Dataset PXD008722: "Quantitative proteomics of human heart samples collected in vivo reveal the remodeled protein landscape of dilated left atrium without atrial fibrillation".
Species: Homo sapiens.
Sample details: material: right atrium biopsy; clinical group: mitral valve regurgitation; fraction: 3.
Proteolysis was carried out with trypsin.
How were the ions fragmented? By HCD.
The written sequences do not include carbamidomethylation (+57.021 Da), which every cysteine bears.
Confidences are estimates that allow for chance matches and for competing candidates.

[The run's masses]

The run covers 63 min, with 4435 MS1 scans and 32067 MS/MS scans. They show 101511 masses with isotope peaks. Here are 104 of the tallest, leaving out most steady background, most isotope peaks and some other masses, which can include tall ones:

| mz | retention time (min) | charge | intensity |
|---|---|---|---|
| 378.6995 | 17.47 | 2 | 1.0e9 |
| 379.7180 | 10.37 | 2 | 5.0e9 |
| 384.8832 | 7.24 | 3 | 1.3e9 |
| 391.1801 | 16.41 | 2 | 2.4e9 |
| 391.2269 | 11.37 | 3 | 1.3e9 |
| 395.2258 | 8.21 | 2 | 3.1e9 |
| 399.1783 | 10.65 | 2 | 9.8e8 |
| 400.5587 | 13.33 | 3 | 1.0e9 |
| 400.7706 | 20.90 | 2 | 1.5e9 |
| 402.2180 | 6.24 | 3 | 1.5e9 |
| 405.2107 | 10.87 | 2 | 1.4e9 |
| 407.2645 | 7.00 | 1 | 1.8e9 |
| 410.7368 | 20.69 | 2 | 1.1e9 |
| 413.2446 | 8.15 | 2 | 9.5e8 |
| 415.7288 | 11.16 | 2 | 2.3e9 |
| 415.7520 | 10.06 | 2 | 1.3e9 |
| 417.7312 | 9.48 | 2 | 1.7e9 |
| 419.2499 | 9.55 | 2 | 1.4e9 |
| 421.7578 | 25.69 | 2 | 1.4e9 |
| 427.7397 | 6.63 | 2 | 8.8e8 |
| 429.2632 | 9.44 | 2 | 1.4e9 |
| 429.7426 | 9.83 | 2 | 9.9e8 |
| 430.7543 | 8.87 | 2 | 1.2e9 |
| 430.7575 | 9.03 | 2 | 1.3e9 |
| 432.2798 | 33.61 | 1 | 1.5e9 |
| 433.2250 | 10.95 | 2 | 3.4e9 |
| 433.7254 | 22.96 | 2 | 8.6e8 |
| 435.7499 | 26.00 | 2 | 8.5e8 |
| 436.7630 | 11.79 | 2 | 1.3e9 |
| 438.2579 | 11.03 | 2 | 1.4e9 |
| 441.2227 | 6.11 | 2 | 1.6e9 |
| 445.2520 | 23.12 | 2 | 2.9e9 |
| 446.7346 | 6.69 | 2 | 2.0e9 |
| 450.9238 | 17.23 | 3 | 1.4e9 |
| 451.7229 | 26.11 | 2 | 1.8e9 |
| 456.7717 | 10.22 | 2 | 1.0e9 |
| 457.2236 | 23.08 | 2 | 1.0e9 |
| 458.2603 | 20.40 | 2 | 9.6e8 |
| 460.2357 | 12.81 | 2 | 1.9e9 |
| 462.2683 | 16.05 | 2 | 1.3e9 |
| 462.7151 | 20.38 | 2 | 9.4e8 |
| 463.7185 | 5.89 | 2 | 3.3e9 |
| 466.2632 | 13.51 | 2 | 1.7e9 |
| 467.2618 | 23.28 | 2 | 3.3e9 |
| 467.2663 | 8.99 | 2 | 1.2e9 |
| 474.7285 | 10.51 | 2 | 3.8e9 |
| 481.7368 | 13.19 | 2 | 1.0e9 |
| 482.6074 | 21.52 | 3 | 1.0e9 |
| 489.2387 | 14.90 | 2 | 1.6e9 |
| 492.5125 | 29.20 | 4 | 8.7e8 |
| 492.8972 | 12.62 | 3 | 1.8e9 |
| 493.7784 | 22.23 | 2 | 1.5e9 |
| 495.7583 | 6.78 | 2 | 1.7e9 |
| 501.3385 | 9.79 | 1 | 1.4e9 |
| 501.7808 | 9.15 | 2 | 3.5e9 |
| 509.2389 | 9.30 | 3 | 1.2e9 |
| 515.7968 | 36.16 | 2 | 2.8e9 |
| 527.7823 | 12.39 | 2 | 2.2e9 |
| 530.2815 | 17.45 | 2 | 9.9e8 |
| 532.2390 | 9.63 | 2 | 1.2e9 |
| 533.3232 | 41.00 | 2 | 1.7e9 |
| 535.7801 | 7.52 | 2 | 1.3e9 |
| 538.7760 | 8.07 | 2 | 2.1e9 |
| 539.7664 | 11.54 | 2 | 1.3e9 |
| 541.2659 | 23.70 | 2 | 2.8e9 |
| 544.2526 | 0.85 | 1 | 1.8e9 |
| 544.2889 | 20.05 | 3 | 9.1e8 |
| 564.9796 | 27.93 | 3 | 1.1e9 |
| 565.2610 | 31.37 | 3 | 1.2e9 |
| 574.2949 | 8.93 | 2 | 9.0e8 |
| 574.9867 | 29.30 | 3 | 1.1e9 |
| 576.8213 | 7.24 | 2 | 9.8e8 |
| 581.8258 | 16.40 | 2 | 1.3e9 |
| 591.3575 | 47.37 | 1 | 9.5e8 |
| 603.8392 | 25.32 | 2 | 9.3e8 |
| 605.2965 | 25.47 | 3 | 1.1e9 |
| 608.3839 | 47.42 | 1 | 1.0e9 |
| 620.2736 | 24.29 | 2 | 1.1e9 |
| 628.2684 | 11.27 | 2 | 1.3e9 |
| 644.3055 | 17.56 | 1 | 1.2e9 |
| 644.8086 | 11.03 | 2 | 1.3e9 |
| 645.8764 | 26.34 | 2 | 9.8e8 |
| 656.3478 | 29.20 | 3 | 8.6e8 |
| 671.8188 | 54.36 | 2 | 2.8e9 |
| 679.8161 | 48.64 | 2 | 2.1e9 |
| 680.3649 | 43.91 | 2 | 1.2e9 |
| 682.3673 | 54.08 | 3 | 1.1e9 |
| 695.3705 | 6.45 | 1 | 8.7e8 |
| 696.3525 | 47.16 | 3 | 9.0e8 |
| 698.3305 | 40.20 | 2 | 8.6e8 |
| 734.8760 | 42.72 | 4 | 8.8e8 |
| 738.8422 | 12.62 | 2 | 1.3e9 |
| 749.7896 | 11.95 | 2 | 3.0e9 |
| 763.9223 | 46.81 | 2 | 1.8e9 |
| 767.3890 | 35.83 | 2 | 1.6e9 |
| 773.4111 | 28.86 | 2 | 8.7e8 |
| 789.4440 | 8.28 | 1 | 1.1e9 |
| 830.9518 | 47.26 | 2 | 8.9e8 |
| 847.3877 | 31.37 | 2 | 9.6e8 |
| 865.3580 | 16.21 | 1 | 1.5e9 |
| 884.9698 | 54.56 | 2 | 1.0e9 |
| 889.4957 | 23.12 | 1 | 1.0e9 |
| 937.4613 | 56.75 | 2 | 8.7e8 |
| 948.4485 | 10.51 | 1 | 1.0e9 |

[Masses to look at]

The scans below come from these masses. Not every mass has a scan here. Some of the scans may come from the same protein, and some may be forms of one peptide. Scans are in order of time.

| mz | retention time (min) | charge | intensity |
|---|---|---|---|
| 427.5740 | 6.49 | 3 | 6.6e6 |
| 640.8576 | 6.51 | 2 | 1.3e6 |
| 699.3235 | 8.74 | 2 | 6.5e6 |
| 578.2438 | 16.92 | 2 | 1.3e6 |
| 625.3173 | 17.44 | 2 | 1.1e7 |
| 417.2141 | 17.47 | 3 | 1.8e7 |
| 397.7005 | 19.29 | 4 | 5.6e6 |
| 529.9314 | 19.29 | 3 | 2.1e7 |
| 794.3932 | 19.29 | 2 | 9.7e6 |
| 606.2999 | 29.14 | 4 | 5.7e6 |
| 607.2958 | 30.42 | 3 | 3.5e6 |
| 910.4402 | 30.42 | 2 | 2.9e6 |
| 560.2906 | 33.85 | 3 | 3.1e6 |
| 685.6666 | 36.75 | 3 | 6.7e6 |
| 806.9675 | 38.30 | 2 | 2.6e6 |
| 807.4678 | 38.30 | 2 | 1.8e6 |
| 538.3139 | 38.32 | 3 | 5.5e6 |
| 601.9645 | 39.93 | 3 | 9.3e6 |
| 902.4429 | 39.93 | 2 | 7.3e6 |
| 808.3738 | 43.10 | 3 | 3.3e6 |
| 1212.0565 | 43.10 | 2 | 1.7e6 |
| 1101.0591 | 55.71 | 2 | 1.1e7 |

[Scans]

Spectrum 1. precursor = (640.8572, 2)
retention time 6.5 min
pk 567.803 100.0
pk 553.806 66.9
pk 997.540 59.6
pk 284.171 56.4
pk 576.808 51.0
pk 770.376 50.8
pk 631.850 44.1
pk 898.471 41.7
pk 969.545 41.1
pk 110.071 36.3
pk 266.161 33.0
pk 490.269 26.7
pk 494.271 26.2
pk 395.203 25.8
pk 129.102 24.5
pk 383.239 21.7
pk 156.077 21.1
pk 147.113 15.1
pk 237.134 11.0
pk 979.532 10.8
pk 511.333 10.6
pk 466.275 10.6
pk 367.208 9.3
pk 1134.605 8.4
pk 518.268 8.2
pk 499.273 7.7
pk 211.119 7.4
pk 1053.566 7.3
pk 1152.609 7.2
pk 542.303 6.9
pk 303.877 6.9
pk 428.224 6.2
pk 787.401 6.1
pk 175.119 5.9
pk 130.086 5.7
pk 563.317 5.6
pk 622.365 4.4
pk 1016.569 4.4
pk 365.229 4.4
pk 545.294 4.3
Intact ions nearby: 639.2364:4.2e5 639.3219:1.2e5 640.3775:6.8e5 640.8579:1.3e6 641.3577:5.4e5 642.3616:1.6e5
Ranking:
1) ARAELNDKVHK 99%
Source protein: Myosin-11 (MYH11, P35749)
Annotation:
* 110.07 = imm H
* 129.10 = y1-H2O
* 130.09 = y1-NH3
* 147.11 = y1
* 211.12 = b2-NH3
* 237.13 = int. VH
* 266.16 = y2-H2O
* 284.17 = y2
* 365.23 = y3-H2O
* 383.24 = y3
* 428.22 = b4
* 490.27 = b9-H2O^2
* 499.27 = b9^2
* 511.33 = y4
* 567.80 = b10^2
* 631.85 = precursor-H2O^2
* 770.38 = b7
* 898.47 = b8
* 969.55 = a9
* 979.53 = b9-H2O
* 997.54 = b9
* 1053.57 = y9
* 1134.61 = b10

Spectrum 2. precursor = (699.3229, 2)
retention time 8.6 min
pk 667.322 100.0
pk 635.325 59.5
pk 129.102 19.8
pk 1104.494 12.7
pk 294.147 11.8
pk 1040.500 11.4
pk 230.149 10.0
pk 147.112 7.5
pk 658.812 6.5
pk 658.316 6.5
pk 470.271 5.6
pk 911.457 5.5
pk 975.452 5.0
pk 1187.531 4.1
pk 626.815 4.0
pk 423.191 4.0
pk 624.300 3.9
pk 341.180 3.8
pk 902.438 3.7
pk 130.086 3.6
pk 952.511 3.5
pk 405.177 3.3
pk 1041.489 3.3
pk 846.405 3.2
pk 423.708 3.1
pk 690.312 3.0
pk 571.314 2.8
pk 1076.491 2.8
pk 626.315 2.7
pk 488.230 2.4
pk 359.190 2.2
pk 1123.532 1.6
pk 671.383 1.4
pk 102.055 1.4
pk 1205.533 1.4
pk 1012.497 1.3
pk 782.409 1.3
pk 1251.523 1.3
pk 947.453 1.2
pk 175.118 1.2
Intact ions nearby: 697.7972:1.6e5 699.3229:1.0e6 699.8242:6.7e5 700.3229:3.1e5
Ranking:
1) RALETQM[+15.9949]EEM[+15.9949]K 99%
Source protein: Myosin-11 (MYH11, P35749)
Annotation:
* 102.06 = imm E
* 129.10 = y1-H2O
* 130.09 = y1-NH3
* 147.11 = y1
* 230.15 = y2-CH4SO
* 294.15 = y2
* 359.19 = y3-CH4SO
* 405.18 = y3-H2O
* 423.19 = y3
* 423.71 = b7^2
* 470.27 = b4
* 488.23 = b8^2
* 571.31 = b5
* 667.32 = precursor-CH4SO^2
* 690.31 = precursor-H2O^2
* 782.41 = b7-CH4SO
* 846.41 = b7
* 911.46 = b8-CH4SO
* 947.45 = a8
* 975.45 = b8
* 1040.50 = b9-CH4SO
* 1104.49 = b9
* 1187.53 = b10-CH4SO
* 1251.52 = b10

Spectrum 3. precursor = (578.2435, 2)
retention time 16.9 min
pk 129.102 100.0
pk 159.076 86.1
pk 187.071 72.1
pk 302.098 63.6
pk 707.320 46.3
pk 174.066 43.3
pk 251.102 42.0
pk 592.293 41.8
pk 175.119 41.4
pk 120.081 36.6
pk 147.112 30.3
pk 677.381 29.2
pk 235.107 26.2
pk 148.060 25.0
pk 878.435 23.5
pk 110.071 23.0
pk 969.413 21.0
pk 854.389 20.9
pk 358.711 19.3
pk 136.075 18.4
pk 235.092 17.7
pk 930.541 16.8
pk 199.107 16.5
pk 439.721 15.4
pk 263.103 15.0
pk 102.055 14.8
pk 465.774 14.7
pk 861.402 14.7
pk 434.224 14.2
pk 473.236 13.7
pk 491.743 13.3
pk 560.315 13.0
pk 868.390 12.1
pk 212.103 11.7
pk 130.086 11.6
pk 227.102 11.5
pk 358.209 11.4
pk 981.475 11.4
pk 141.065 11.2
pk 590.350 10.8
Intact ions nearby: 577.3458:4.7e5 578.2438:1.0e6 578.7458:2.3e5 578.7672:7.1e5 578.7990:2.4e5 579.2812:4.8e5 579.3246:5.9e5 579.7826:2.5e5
Ranking:
1) DADFN[+0.9840]GTKASE 99%
Source protein: Myosin-11 (MYH11, P35749)
Annotation:
* 102.06 = imm E
* 120.08 = imm F
* 148.06 = y1
* 159.08 = a2
* 187.07 = b2
* 235.09 = y2
* 235.11 = int. DF-CO
* 263.10 = int. DF
* 302.10 = b3
* 358.21 = int. GTKA
* 434.22 = y4
* 592.29 = y6
* 707.32 = y7
* 854.39 = y8
* 969.41 = y9

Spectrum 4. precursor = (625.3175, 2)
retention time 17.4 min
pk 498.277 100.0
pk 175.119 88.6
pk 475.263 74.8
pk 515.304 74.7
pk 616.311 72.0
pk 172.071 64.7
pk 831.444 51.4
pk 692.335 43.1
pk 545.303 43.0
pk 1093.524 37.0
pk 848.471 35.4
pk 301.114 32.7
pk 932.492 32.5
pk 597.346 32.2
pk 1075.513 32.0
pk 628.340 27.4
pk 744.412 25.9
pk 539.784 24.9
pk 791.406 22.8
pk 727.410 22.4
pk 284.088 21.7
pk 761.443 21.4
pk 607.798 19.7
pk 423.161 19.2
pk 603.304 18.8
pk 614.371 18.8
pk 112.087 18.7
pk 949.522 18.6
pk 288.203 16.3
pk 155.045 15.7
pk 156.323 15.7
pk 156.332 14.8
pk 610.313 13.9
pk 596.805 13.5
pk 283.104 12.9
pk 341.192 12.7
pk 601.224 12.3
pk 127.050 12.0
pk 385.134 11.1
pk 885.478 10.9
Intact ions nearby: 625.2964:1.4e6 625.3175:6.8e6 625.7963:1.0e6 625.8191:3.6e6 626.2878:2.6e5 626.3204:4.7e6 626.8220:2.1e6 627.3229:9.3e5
Ranking:
1) GNETSFVPSRR 99%
Source protein: Myosin-11 (MYH11, P35749)
Annotation:
* 112.09 = imm R-NH3
* 155.05 = b2-NH3
* 172.07 = b2
* 175.12 = y1
* 283.10 = b3-H2O
* 284.09 = b3-NH3
* 301.11 = b3
* 341.19 = int. PSR
* 385.13 = b4-NH3
* 475.26 = y8^2
* 498.28 = y4-NH3
* 515.30 = y4
* 539.78 = y9^2
* 596.81 = y10^2
* 597.35 = y5-NH3
* 614.37 = y5
* 616.31 = precursor-H2O^2
* 744.41 = y6-NH3
* 761.44 = y6
* 831.44 = y7-NH3
* 848.47 = y7
* 932.49 = y8-NH3
* 949.52 = y8
* 1075.51 = b10

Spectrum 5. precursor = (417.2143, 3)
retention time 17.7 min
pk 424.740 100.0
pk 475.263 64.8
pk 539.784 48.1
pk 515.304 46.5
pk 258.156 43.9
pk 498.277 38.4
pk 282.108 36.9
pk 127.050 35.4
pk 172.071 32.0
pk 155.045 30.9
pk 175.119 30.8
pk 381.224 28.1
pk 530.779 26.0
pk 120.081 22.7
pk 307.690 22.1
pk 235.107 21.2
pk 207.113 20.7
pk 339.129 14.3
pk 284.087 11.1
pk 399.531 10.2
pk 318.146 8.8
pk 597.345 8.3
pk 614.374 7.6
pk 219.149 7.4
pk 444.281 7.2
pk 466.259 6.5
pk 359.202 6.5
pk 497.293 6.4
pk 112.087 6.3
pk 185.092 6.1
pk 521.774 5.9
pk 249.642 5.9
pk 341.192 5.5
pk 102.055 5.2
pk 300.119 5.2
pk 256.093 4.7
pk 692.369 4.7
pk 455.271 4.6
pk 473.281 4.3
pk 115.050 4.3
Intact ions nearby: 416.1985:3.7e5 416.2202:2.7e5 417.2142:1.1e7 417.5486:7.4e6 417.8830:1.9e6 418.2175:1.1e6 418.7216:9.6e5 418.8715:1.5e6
Same neutral mass as scan 4, in a different charge state and at about the same time. Recurring here: scan 4's b2, y1, y4, y5, y8^2 and y9^2.
Ranking:
1) GNETSFVPSRR 99%
Source protein: Myosin-11 (MYH11, P35749)
Annotation:
* 102.06 = imm E
* 112.09 = imm R-NH3
* 120.08 = imm F
* 155.05 = b2-NH3
* 172.07 = b2
* 175.12 = y1
* 185.09 = int. PS
* 207.11 = int. SF-CO
* 235.11 = int. SF
* 249.64 = y4-NH3^2
* 258.16 = y4^2
* 284.09 = b3-NH3
* 307.69 = y5^2
* 341.19 = int. PSR
* 381.22 = y6^2
* 424.74 = y7^2
* 466.26 = y8-H2O^2
* 475.26 = y8^2
* 497.29 = y4-H2O
* 498.28 = y4-NH3
* 515.30 = y4
* 530.78 = y9-H2O^2
* 539.78 = y9^2
* 597.35 = y5-NH3
* 614.37 = y5

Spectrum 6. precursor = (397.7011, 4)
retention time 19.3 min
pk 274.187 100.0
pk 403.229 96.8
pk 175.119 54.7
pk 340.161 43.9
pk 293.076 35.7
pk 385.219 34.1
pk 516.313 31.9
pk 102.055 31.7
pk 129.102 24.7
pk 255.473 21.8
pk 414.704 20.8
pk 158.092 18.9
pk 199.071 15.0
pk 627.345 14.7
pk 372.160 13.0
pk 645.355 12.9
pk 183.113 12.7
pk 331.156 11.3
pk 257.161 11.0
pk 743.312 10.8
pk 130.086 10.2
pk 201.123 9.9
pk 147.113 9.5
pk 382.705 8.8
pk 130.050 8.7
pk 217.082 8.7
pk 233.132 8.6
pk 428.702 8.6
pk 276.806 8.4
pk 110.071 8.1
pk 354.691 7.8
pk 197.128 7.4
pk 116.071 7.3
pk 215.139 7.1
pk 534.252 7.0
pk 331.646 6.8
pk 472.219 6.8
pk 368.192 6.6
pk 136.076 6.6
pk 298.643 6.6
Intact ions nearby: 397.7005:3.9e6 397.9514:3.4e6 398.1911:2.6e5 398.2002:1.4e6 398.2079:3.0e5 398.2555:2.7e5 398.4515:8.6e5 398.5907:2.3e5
Ranking:
1) NKHESM[+15.9949]ISELEVR 98%
Source protein: Myosin-11 (MYH11, P35749)
Annotation:
* 102.06 = imm E
* 110.07 = imm H
* 158.09 = y1-NH3
* 175.12 = y1
* 183.11 = int. IS-H2O
* 199.07 = int. ES-H2O
* 201.12 = int. IS
* 217.08 = int. ES
* 257.16 = y2-NH3
* 274.19 = y2
* 298.64 = b5^2
* 372.16 = b6^2
* 385.22 = y3-H2O
* 403.23 = y3
* 428.70 = b7^2
* 472.22 = b8^2
* 516.31 = y4
* 627.35 = y5-H2O
* 645.36 = y5
* 743.31 = b6

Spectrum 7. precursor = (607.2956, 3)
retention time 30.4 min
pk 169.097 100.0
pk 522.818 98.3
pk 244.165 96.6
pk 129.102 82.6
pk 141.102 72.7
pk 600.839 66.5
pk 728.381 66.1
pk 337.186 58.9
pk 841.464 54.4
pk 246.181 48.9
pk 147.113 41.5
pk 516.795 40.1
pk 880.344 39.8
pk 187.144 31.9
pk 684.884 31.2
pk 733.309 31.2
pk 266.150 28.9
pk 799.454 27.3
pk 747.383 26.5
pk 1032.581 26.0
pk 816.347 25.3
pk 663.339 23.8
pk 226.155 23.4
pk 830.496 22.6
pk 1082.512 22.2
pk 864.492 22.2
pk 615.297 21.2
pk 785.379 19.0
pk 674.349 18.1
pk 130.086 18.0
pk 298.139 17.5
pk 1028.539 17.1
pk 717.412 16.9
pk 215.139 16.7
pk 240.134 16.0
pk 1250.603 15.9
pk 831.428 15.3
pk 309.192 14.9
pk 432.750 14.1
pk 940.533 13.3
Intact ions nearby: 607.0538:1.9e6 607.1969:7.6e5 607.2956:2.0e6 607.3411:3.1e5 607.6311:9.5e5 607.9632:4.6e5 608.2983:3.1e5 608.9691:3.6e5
Ranking:
1) KLEDEILVM[+15.9949]DDQNNK 90%
Source protein: Myosin-11 (MYH11, P35749)
Annotation:
* 129.10 = y1-H2O
* 130.09 = y1-NH3
* 147.11 = y1
* 615.30 = b5
* 728.38 = b6
* 733.31 = y6
* 816.35 = y7-CH4SO
* 841.46 = b7
* 880.34 = y7
* 940.53 = b8

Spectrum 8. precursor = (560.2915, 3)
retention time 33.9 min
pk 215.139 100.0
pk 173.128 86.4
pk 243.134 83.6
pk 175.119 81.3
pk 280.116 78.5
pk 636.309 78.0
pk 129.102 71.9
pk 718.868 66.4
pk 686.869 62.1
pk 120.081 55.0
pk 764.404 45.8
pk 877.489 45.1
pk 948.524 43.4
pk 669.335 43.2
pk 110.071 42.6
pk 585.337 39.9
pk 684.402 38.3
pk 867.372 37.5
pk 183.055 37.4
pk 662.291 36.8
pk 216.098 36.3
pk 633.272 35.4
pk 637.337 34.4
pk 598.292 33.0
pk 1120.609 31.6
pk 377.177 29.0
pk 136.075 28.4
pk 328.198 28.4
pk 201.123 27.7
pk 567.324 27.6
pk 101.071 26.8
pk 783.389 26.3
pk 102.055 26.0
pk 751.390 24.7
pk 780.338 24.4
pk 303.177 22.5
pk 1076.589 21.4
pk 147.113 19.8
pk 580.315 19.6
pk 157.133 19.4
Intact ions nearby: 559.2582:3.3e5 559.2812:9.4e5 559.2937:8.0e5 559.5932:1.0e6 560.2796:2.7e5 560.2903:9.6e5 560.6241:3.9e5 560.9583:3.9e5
Ranking:
1) LEVNM[+15.9949]QALKGQFER 99%
Source protein: Myosin-11 (MYH11, P35749)
Annotation:
* 101.07 = imm Q
* 102.06 = imm E
* 120.08 = imm F
* 175.12 = y1
* 215.14 = a2
* 243.13 = b2
* 636.31 = y5
* 637.34 = y11-CH4SO^2
* 669.34 = y11^2
* 686.87 = y12-CH4SO^2
* 718.87 = y12^2
* 751.39 = y13-CH4SO^2
* 764.40 = y6
* 783.39 = y13^2
* 877.49 = y7
* 948.52 = y8
* 1076.59 = y9

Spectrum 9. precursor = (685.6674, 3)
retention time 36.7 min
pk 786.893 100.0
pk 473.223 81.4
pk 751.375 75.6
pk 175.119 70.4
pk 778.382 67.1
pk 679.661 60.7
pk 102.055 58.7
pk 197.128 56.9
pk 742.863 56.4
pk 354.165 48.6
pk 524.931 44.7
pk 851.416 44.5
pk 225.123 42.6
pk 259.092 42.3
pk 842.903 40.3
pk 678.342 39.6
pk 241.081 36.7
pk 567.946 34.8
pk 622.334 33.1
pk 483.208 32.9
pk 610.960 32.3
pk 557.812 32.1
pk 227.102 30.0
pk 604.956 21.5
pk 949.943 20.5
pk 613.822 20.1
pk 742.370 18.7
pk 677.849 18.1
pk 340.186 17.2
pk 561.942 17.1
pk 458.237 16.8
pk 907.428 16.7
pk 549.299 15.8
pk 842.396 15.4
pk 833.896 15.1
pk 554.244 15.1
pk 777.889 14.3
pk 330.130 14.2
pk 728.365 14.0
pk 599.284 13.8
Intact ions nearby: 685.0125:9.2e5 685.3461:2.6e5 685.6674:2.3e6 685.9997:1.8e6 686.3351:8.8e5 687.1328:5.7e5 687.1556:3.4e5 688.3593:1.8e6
Ranking:
1) [-17.0265]-QLEEAEEESQRINANRR 90%
Source protein: Myosin-11 (MYH11, P35749)
Annotation:
* 102.06 = imm E
* 175.12 = y1
* 197.13 = a2
* 225.12 = b2
* 241.08 = int. EE-H2O
* 259.09 = int. EE
* 330.13 = int. EEA
* 354.17 = b3
* 483.21 = b4
* 549.30 = y9-NH3^2
* 554.24 = b5
* 557.81 = y9^2
* 567.95 = y14^3
* 610.96 = y15^3
* 613.82 = y10-NH3^2
* 622.33 = y10^2
* 677.85 = y11-H2O^2
* 678.34 = y11-NH3^2
* 679.66 = precursor-H2O^3
* 742.37 = y12-H2O^2
* 742.86 = y12-NH3^2
* 751.38 = y12^2
* 777.89 = y13-H2O^2
* 778.38 = y13-NH3^2
* 786.89 = y13^2
* 842.90 = y14-NH3^2
* 851.42 = y14^2
* 907.43 = y15-NH3^2

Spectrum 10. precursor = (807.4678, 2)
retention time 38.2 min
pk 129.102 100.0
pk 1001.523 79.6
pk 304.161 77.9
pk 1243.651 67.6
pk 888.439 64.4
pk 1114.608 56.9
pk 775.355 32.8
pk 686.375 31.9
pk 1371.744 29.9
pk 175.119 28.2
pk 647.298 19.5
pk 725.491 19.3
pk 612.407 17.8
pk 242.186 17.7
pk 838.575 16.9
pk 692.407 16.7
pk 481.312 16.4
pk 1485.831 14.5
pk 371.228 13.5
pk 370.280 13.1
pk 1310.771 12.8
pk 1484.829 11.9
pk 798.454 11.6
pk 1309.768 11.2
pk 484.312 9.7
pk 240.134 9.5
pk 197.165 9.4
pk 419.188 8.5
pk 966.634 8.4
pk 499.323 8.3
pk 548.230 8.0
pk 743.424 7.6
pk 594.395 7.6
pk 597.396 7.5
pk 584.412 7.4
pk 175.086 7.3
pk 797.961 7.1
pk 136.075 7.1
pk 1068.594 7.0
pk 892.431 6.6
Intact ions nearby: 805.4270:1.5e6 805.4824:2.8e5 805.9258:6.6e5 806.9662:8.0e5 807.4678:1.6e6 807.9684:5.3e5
Ranking:
1) KLKEILLQVEDER at M+1 99%
Source protein: Myosin-11 (MYH11, P35749)
Annotation:
* 175.12 = y1
* 242.19 = b2
* 304.16 = y2
* 370.28 = b3
* 371.23 = int. LKE
* 419.19 = y3
* 481.31 = b4-H2O
* 484.31 = int. LKEI
* 499.32 = b4
* 548.23 = y4
* 584.41 = a5
* 594.40 = b5-H2O
* 612.41 = b5
* 647.30 = y5
* 686.38 = y11^2
* 725.49 = b6
* 775.36 = y6
* 797.96 = precursor-H2O^2
* 798.45 = precursor-NH3^2
* 838.58 = b7
* 888.44 = y7
* 966.63 = b8
* 1001.52 = y8
* 1114.61 = y9
* 1243.65 = y10
* 1309.77 = b11
* 1310.77 = b11 M+1
* 1371.74 = y11
* 1484.83 = y12
* 1485.83 = y12 M+1

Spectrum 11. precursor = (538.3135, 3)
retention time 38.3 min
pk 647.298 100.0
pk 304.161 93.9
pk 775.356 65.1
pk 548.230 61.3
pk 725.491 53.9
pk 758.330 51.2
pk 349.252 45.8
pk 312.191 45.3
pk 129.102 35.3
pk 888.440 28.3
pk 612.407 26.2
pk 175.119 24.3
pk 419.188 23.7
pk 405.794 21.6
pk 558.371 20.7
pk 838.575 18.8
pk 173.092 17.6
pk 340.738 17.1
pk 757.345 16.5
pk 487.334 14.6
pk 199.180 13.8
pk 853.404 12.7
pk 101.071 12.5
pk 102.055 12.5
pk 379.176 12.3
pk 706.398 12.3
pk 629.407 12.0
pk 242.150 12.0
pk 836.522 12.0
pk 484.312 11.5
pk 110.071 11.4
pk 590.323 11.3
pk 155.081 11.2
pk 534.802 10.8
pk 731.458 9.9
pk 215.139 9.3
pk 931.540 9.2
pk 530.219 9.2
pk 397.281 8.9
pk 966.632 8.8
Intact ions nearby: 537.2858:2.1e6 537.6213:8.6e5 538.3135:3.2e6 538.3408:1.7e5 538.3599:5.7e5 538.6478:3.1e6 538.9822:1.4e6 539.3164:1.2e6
Ranking:
1) KLKEILLQVEDER 99%
Source protein: Myosin-11 (MYH11, P35749)
Annotation:
* 101.07 = imm Q
* 102.06 = imm E
* 175.12 = y1
* 242.15 = int. LQ
* 304.16 = y2
* 379.18 = y6-H2O^2
* 419.19 = y3
* 484.31 = int. LKEI
* 530.22 = y4-H2O
* 548.23 = y4
* 612.41 = b5
* 647.30 = y5
* 725.49 = b6
* 757.35 = y6-H2O
* 758.33 = y6-NH3
* 775.36 = y6
* 838.58 = b7
* 888.44 = y7
* 966.63 = b8

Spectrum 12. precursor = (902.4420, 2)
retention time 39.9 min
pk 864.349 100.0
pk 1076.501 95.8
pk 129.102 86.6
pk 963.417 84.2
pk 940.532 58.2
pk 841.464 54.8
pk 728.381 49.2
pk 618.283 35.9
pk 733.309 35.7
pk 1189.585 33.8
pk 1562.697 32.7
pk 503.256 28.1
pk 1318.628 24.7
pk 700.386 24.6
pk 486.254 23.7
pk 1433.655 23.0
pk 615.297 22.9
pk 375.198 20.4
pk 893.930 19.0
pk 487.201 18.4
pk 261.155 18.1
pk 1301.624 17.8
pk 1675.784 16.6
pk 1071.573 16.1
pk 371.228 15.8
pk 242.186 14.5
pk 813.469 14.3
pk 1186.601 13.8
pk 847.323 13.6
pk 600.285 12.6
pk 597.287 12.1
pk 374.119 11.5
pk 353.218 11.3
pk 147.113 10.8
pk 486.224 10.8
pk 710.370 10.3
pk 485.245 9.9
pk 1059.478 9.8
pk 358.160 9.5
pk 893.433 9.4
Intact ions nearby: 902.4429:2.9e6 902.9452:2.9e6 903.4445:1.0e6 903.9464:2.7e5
Against scan 7, this peptide measures about 16.00 Da lighter. Recurring here: that scan's b5, b6, b7, b8, y1 and y6. Moved by the same mass: scan 7's y7 to 864.35.
Ranking:
1) KLEDEILVMDDQNNK 99%
Source protein: Myosin-11 (MYH11, P35749)
Annotation:
* 129.10 = y1-H2O
* 147.11 = y1
* 242.19 = b2
* 261.16 = y2
* 353.22 = b3-H2O
* 358.16 = int. LED
* 371.23 = b3
* 374.12 = int. EDE
* 375.20 = y3
* 485.25 = y4-H2O
* 486.22 = y4-NH3
* 486.25 = b4
* 487.20 = int. LEDE
* 503.26 = y4
* 597.29 = b5-H2O
* 615.30 = b5
* 618.28 = y5
* 700.39 = a6
* 710.37 = b6-H2O
* 728.38 = b6
* 733.31 = y6
* 813.47 = a7
* 841.46 = b7
* 847.32 = y7-NH3
* 864.35 = y7
* 893.43 = precursor-H2O^2
* 893.93 = precursor-NH3^2
* 940.53 = b8
* 963.42 = y8
* 1059.48 = y9-NH3
* 1071.57 = b9
* 1076.50 = y9
* 1186.60 = b10
* 1189.59 = y10
* 1301.62 = b11
* 1318.63 = y11
* 1433.66 = y12
* 1562.70 = y13
* 1675.78 = y14

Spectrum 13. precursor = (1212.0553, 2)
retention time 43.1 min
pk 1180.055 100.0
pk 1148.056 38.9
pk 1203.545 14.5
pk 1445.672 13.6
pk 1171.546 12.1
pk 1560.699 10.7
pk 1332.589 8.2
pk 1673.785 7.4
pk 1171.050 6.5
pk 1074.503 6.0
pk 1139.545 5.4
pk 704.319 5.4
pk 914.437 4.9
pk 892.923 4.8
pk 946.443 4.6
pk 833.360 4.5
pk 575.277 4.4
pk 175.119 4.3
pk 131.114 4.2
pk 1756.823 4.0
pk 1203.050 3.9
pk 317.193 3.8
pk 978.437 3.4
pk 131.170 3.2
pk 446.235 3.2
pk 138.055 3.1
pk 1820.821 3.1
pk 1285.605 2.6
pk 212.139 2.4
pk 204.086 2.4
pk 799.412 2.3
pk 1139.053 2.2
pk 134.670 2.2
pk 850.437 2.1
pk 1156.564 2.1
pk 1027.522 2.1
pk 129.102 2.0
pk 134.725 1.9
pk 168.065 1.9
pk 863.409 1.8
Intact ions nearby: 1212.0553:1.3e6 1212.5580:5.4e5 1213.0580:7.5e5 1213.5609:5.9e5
Ranking:
1) KM[+15.9949]AQQM[+15.9949]LDLEEQLEEEEAAR 99%
Source protein: Myosin-11 (MYH11, P35749)
Annotation:
* 175.12 = y1
* 212.14 = b2-CH4SO
* 317.19 = y3
* 446.24 = y4
* 575.28 = y5
* 704.32 = y6
* 799.41 = b7-CH4SO
* 833.36 = y7
* 863.41 = b7
* 914.44 = b8-CH4SO
* 946.44 = y8
* 978.44 = b8
* 1027.52 = b9-CH4SO
* 1074.50 = y9
* 1156.56 = b10-CH4SO
* 1180.06 = precursor-CH4SO^2
* 1203.05 = precursor-H2O^2
* 1203.55 = y10
* 1285.61 = b11-CH4SO
* 1332.59 = y11
* 1445.67 = y12
* 1560.70 = y13
* 1673.79 = y14
* 1756.82 = y15-CH4SO
* 1820.82 = y15

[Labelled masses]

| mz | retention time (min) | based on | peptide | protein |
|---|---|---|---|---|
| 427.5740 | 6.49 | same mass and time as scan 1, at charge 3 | ARAELNDKVHK | MYH11 |
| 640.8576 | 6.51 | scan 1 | ARAELNDKVHK | MYH11 |
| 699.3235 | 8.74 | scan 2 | RALETQM[+15.9949]EEM[+15.9949]K | MYH11 |
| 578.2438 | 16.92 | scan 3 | DADFN[+0.9840]GTKASE | MYH11 |
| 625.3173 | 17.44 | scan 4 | GNETSFVPSRR | MYH11 |
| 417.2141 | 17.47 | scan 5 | GNETSFVPSRR | MYH11 |
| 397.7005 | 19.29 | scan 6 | NKHESM[+15.9949]ISELEVR | MYH11 |
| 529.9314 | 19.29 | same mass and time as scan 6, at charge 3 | NKHESM[+15.9949]ISELEVR | MYH11 |
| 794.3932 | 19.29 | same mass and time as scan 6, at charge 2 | NKHESM[+15.9949]ISELEVR | MYH11 |
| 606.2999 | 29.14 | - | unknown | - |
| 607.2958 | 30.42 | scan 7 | KLEDEILVM[+15.9949]DDQNNK | MYH11 |
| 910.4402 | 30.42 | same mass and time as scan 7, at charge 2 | KLEDEILVM[+15.9949]DDQNNK | MYH11 |
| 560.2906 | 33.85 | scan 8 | LEVNM[+15.9949]QALKGQFER | MYH11 |
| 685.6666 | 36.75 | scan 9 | [-17.0265]-QLEEAEEESQRINANRR | MYH11 |
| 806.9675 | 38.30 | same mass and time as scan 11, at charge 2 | KLKEILLQVEDER | MYH11 |
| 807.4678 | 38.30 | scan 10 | KLKEILLQVEDER at M+1 | MYH11 |
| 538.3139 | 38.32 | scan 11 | KLKEILLQVEDER | MYH11 |
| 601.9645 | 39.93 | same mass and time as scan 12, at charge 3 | KLEDEILVMDDQNNK | MYH11 |
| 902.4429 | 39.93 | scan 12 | KLEDEILVMDDQNNK | MYH11 |
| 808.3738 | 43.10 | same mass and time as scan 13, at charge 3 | KM[+15.9949]AQQM[+15.9949]LDLEEQLEEEEAAR | MYH11 |
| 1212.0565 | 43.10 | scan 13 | KM[+15.9949]AQQM[+15.9949]LDLEEQLEEEEAAR | MYH11 |
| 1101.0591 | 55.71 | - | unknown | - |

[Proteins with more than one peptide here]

- Scans 1, 2, 3, 4, 5, 6, 7, 8, 9, 10, 11, 12 and 13: 10 peptides of Myosin-11 (MYH11, P35749). These scans cover residues 947-966, 982-996, 1030-1042, 1274-1284, 1535-1545, 1565-1578, 1850-1862, 1885-1901, 1931-1941 and 1962-1972 of its 1972 residues.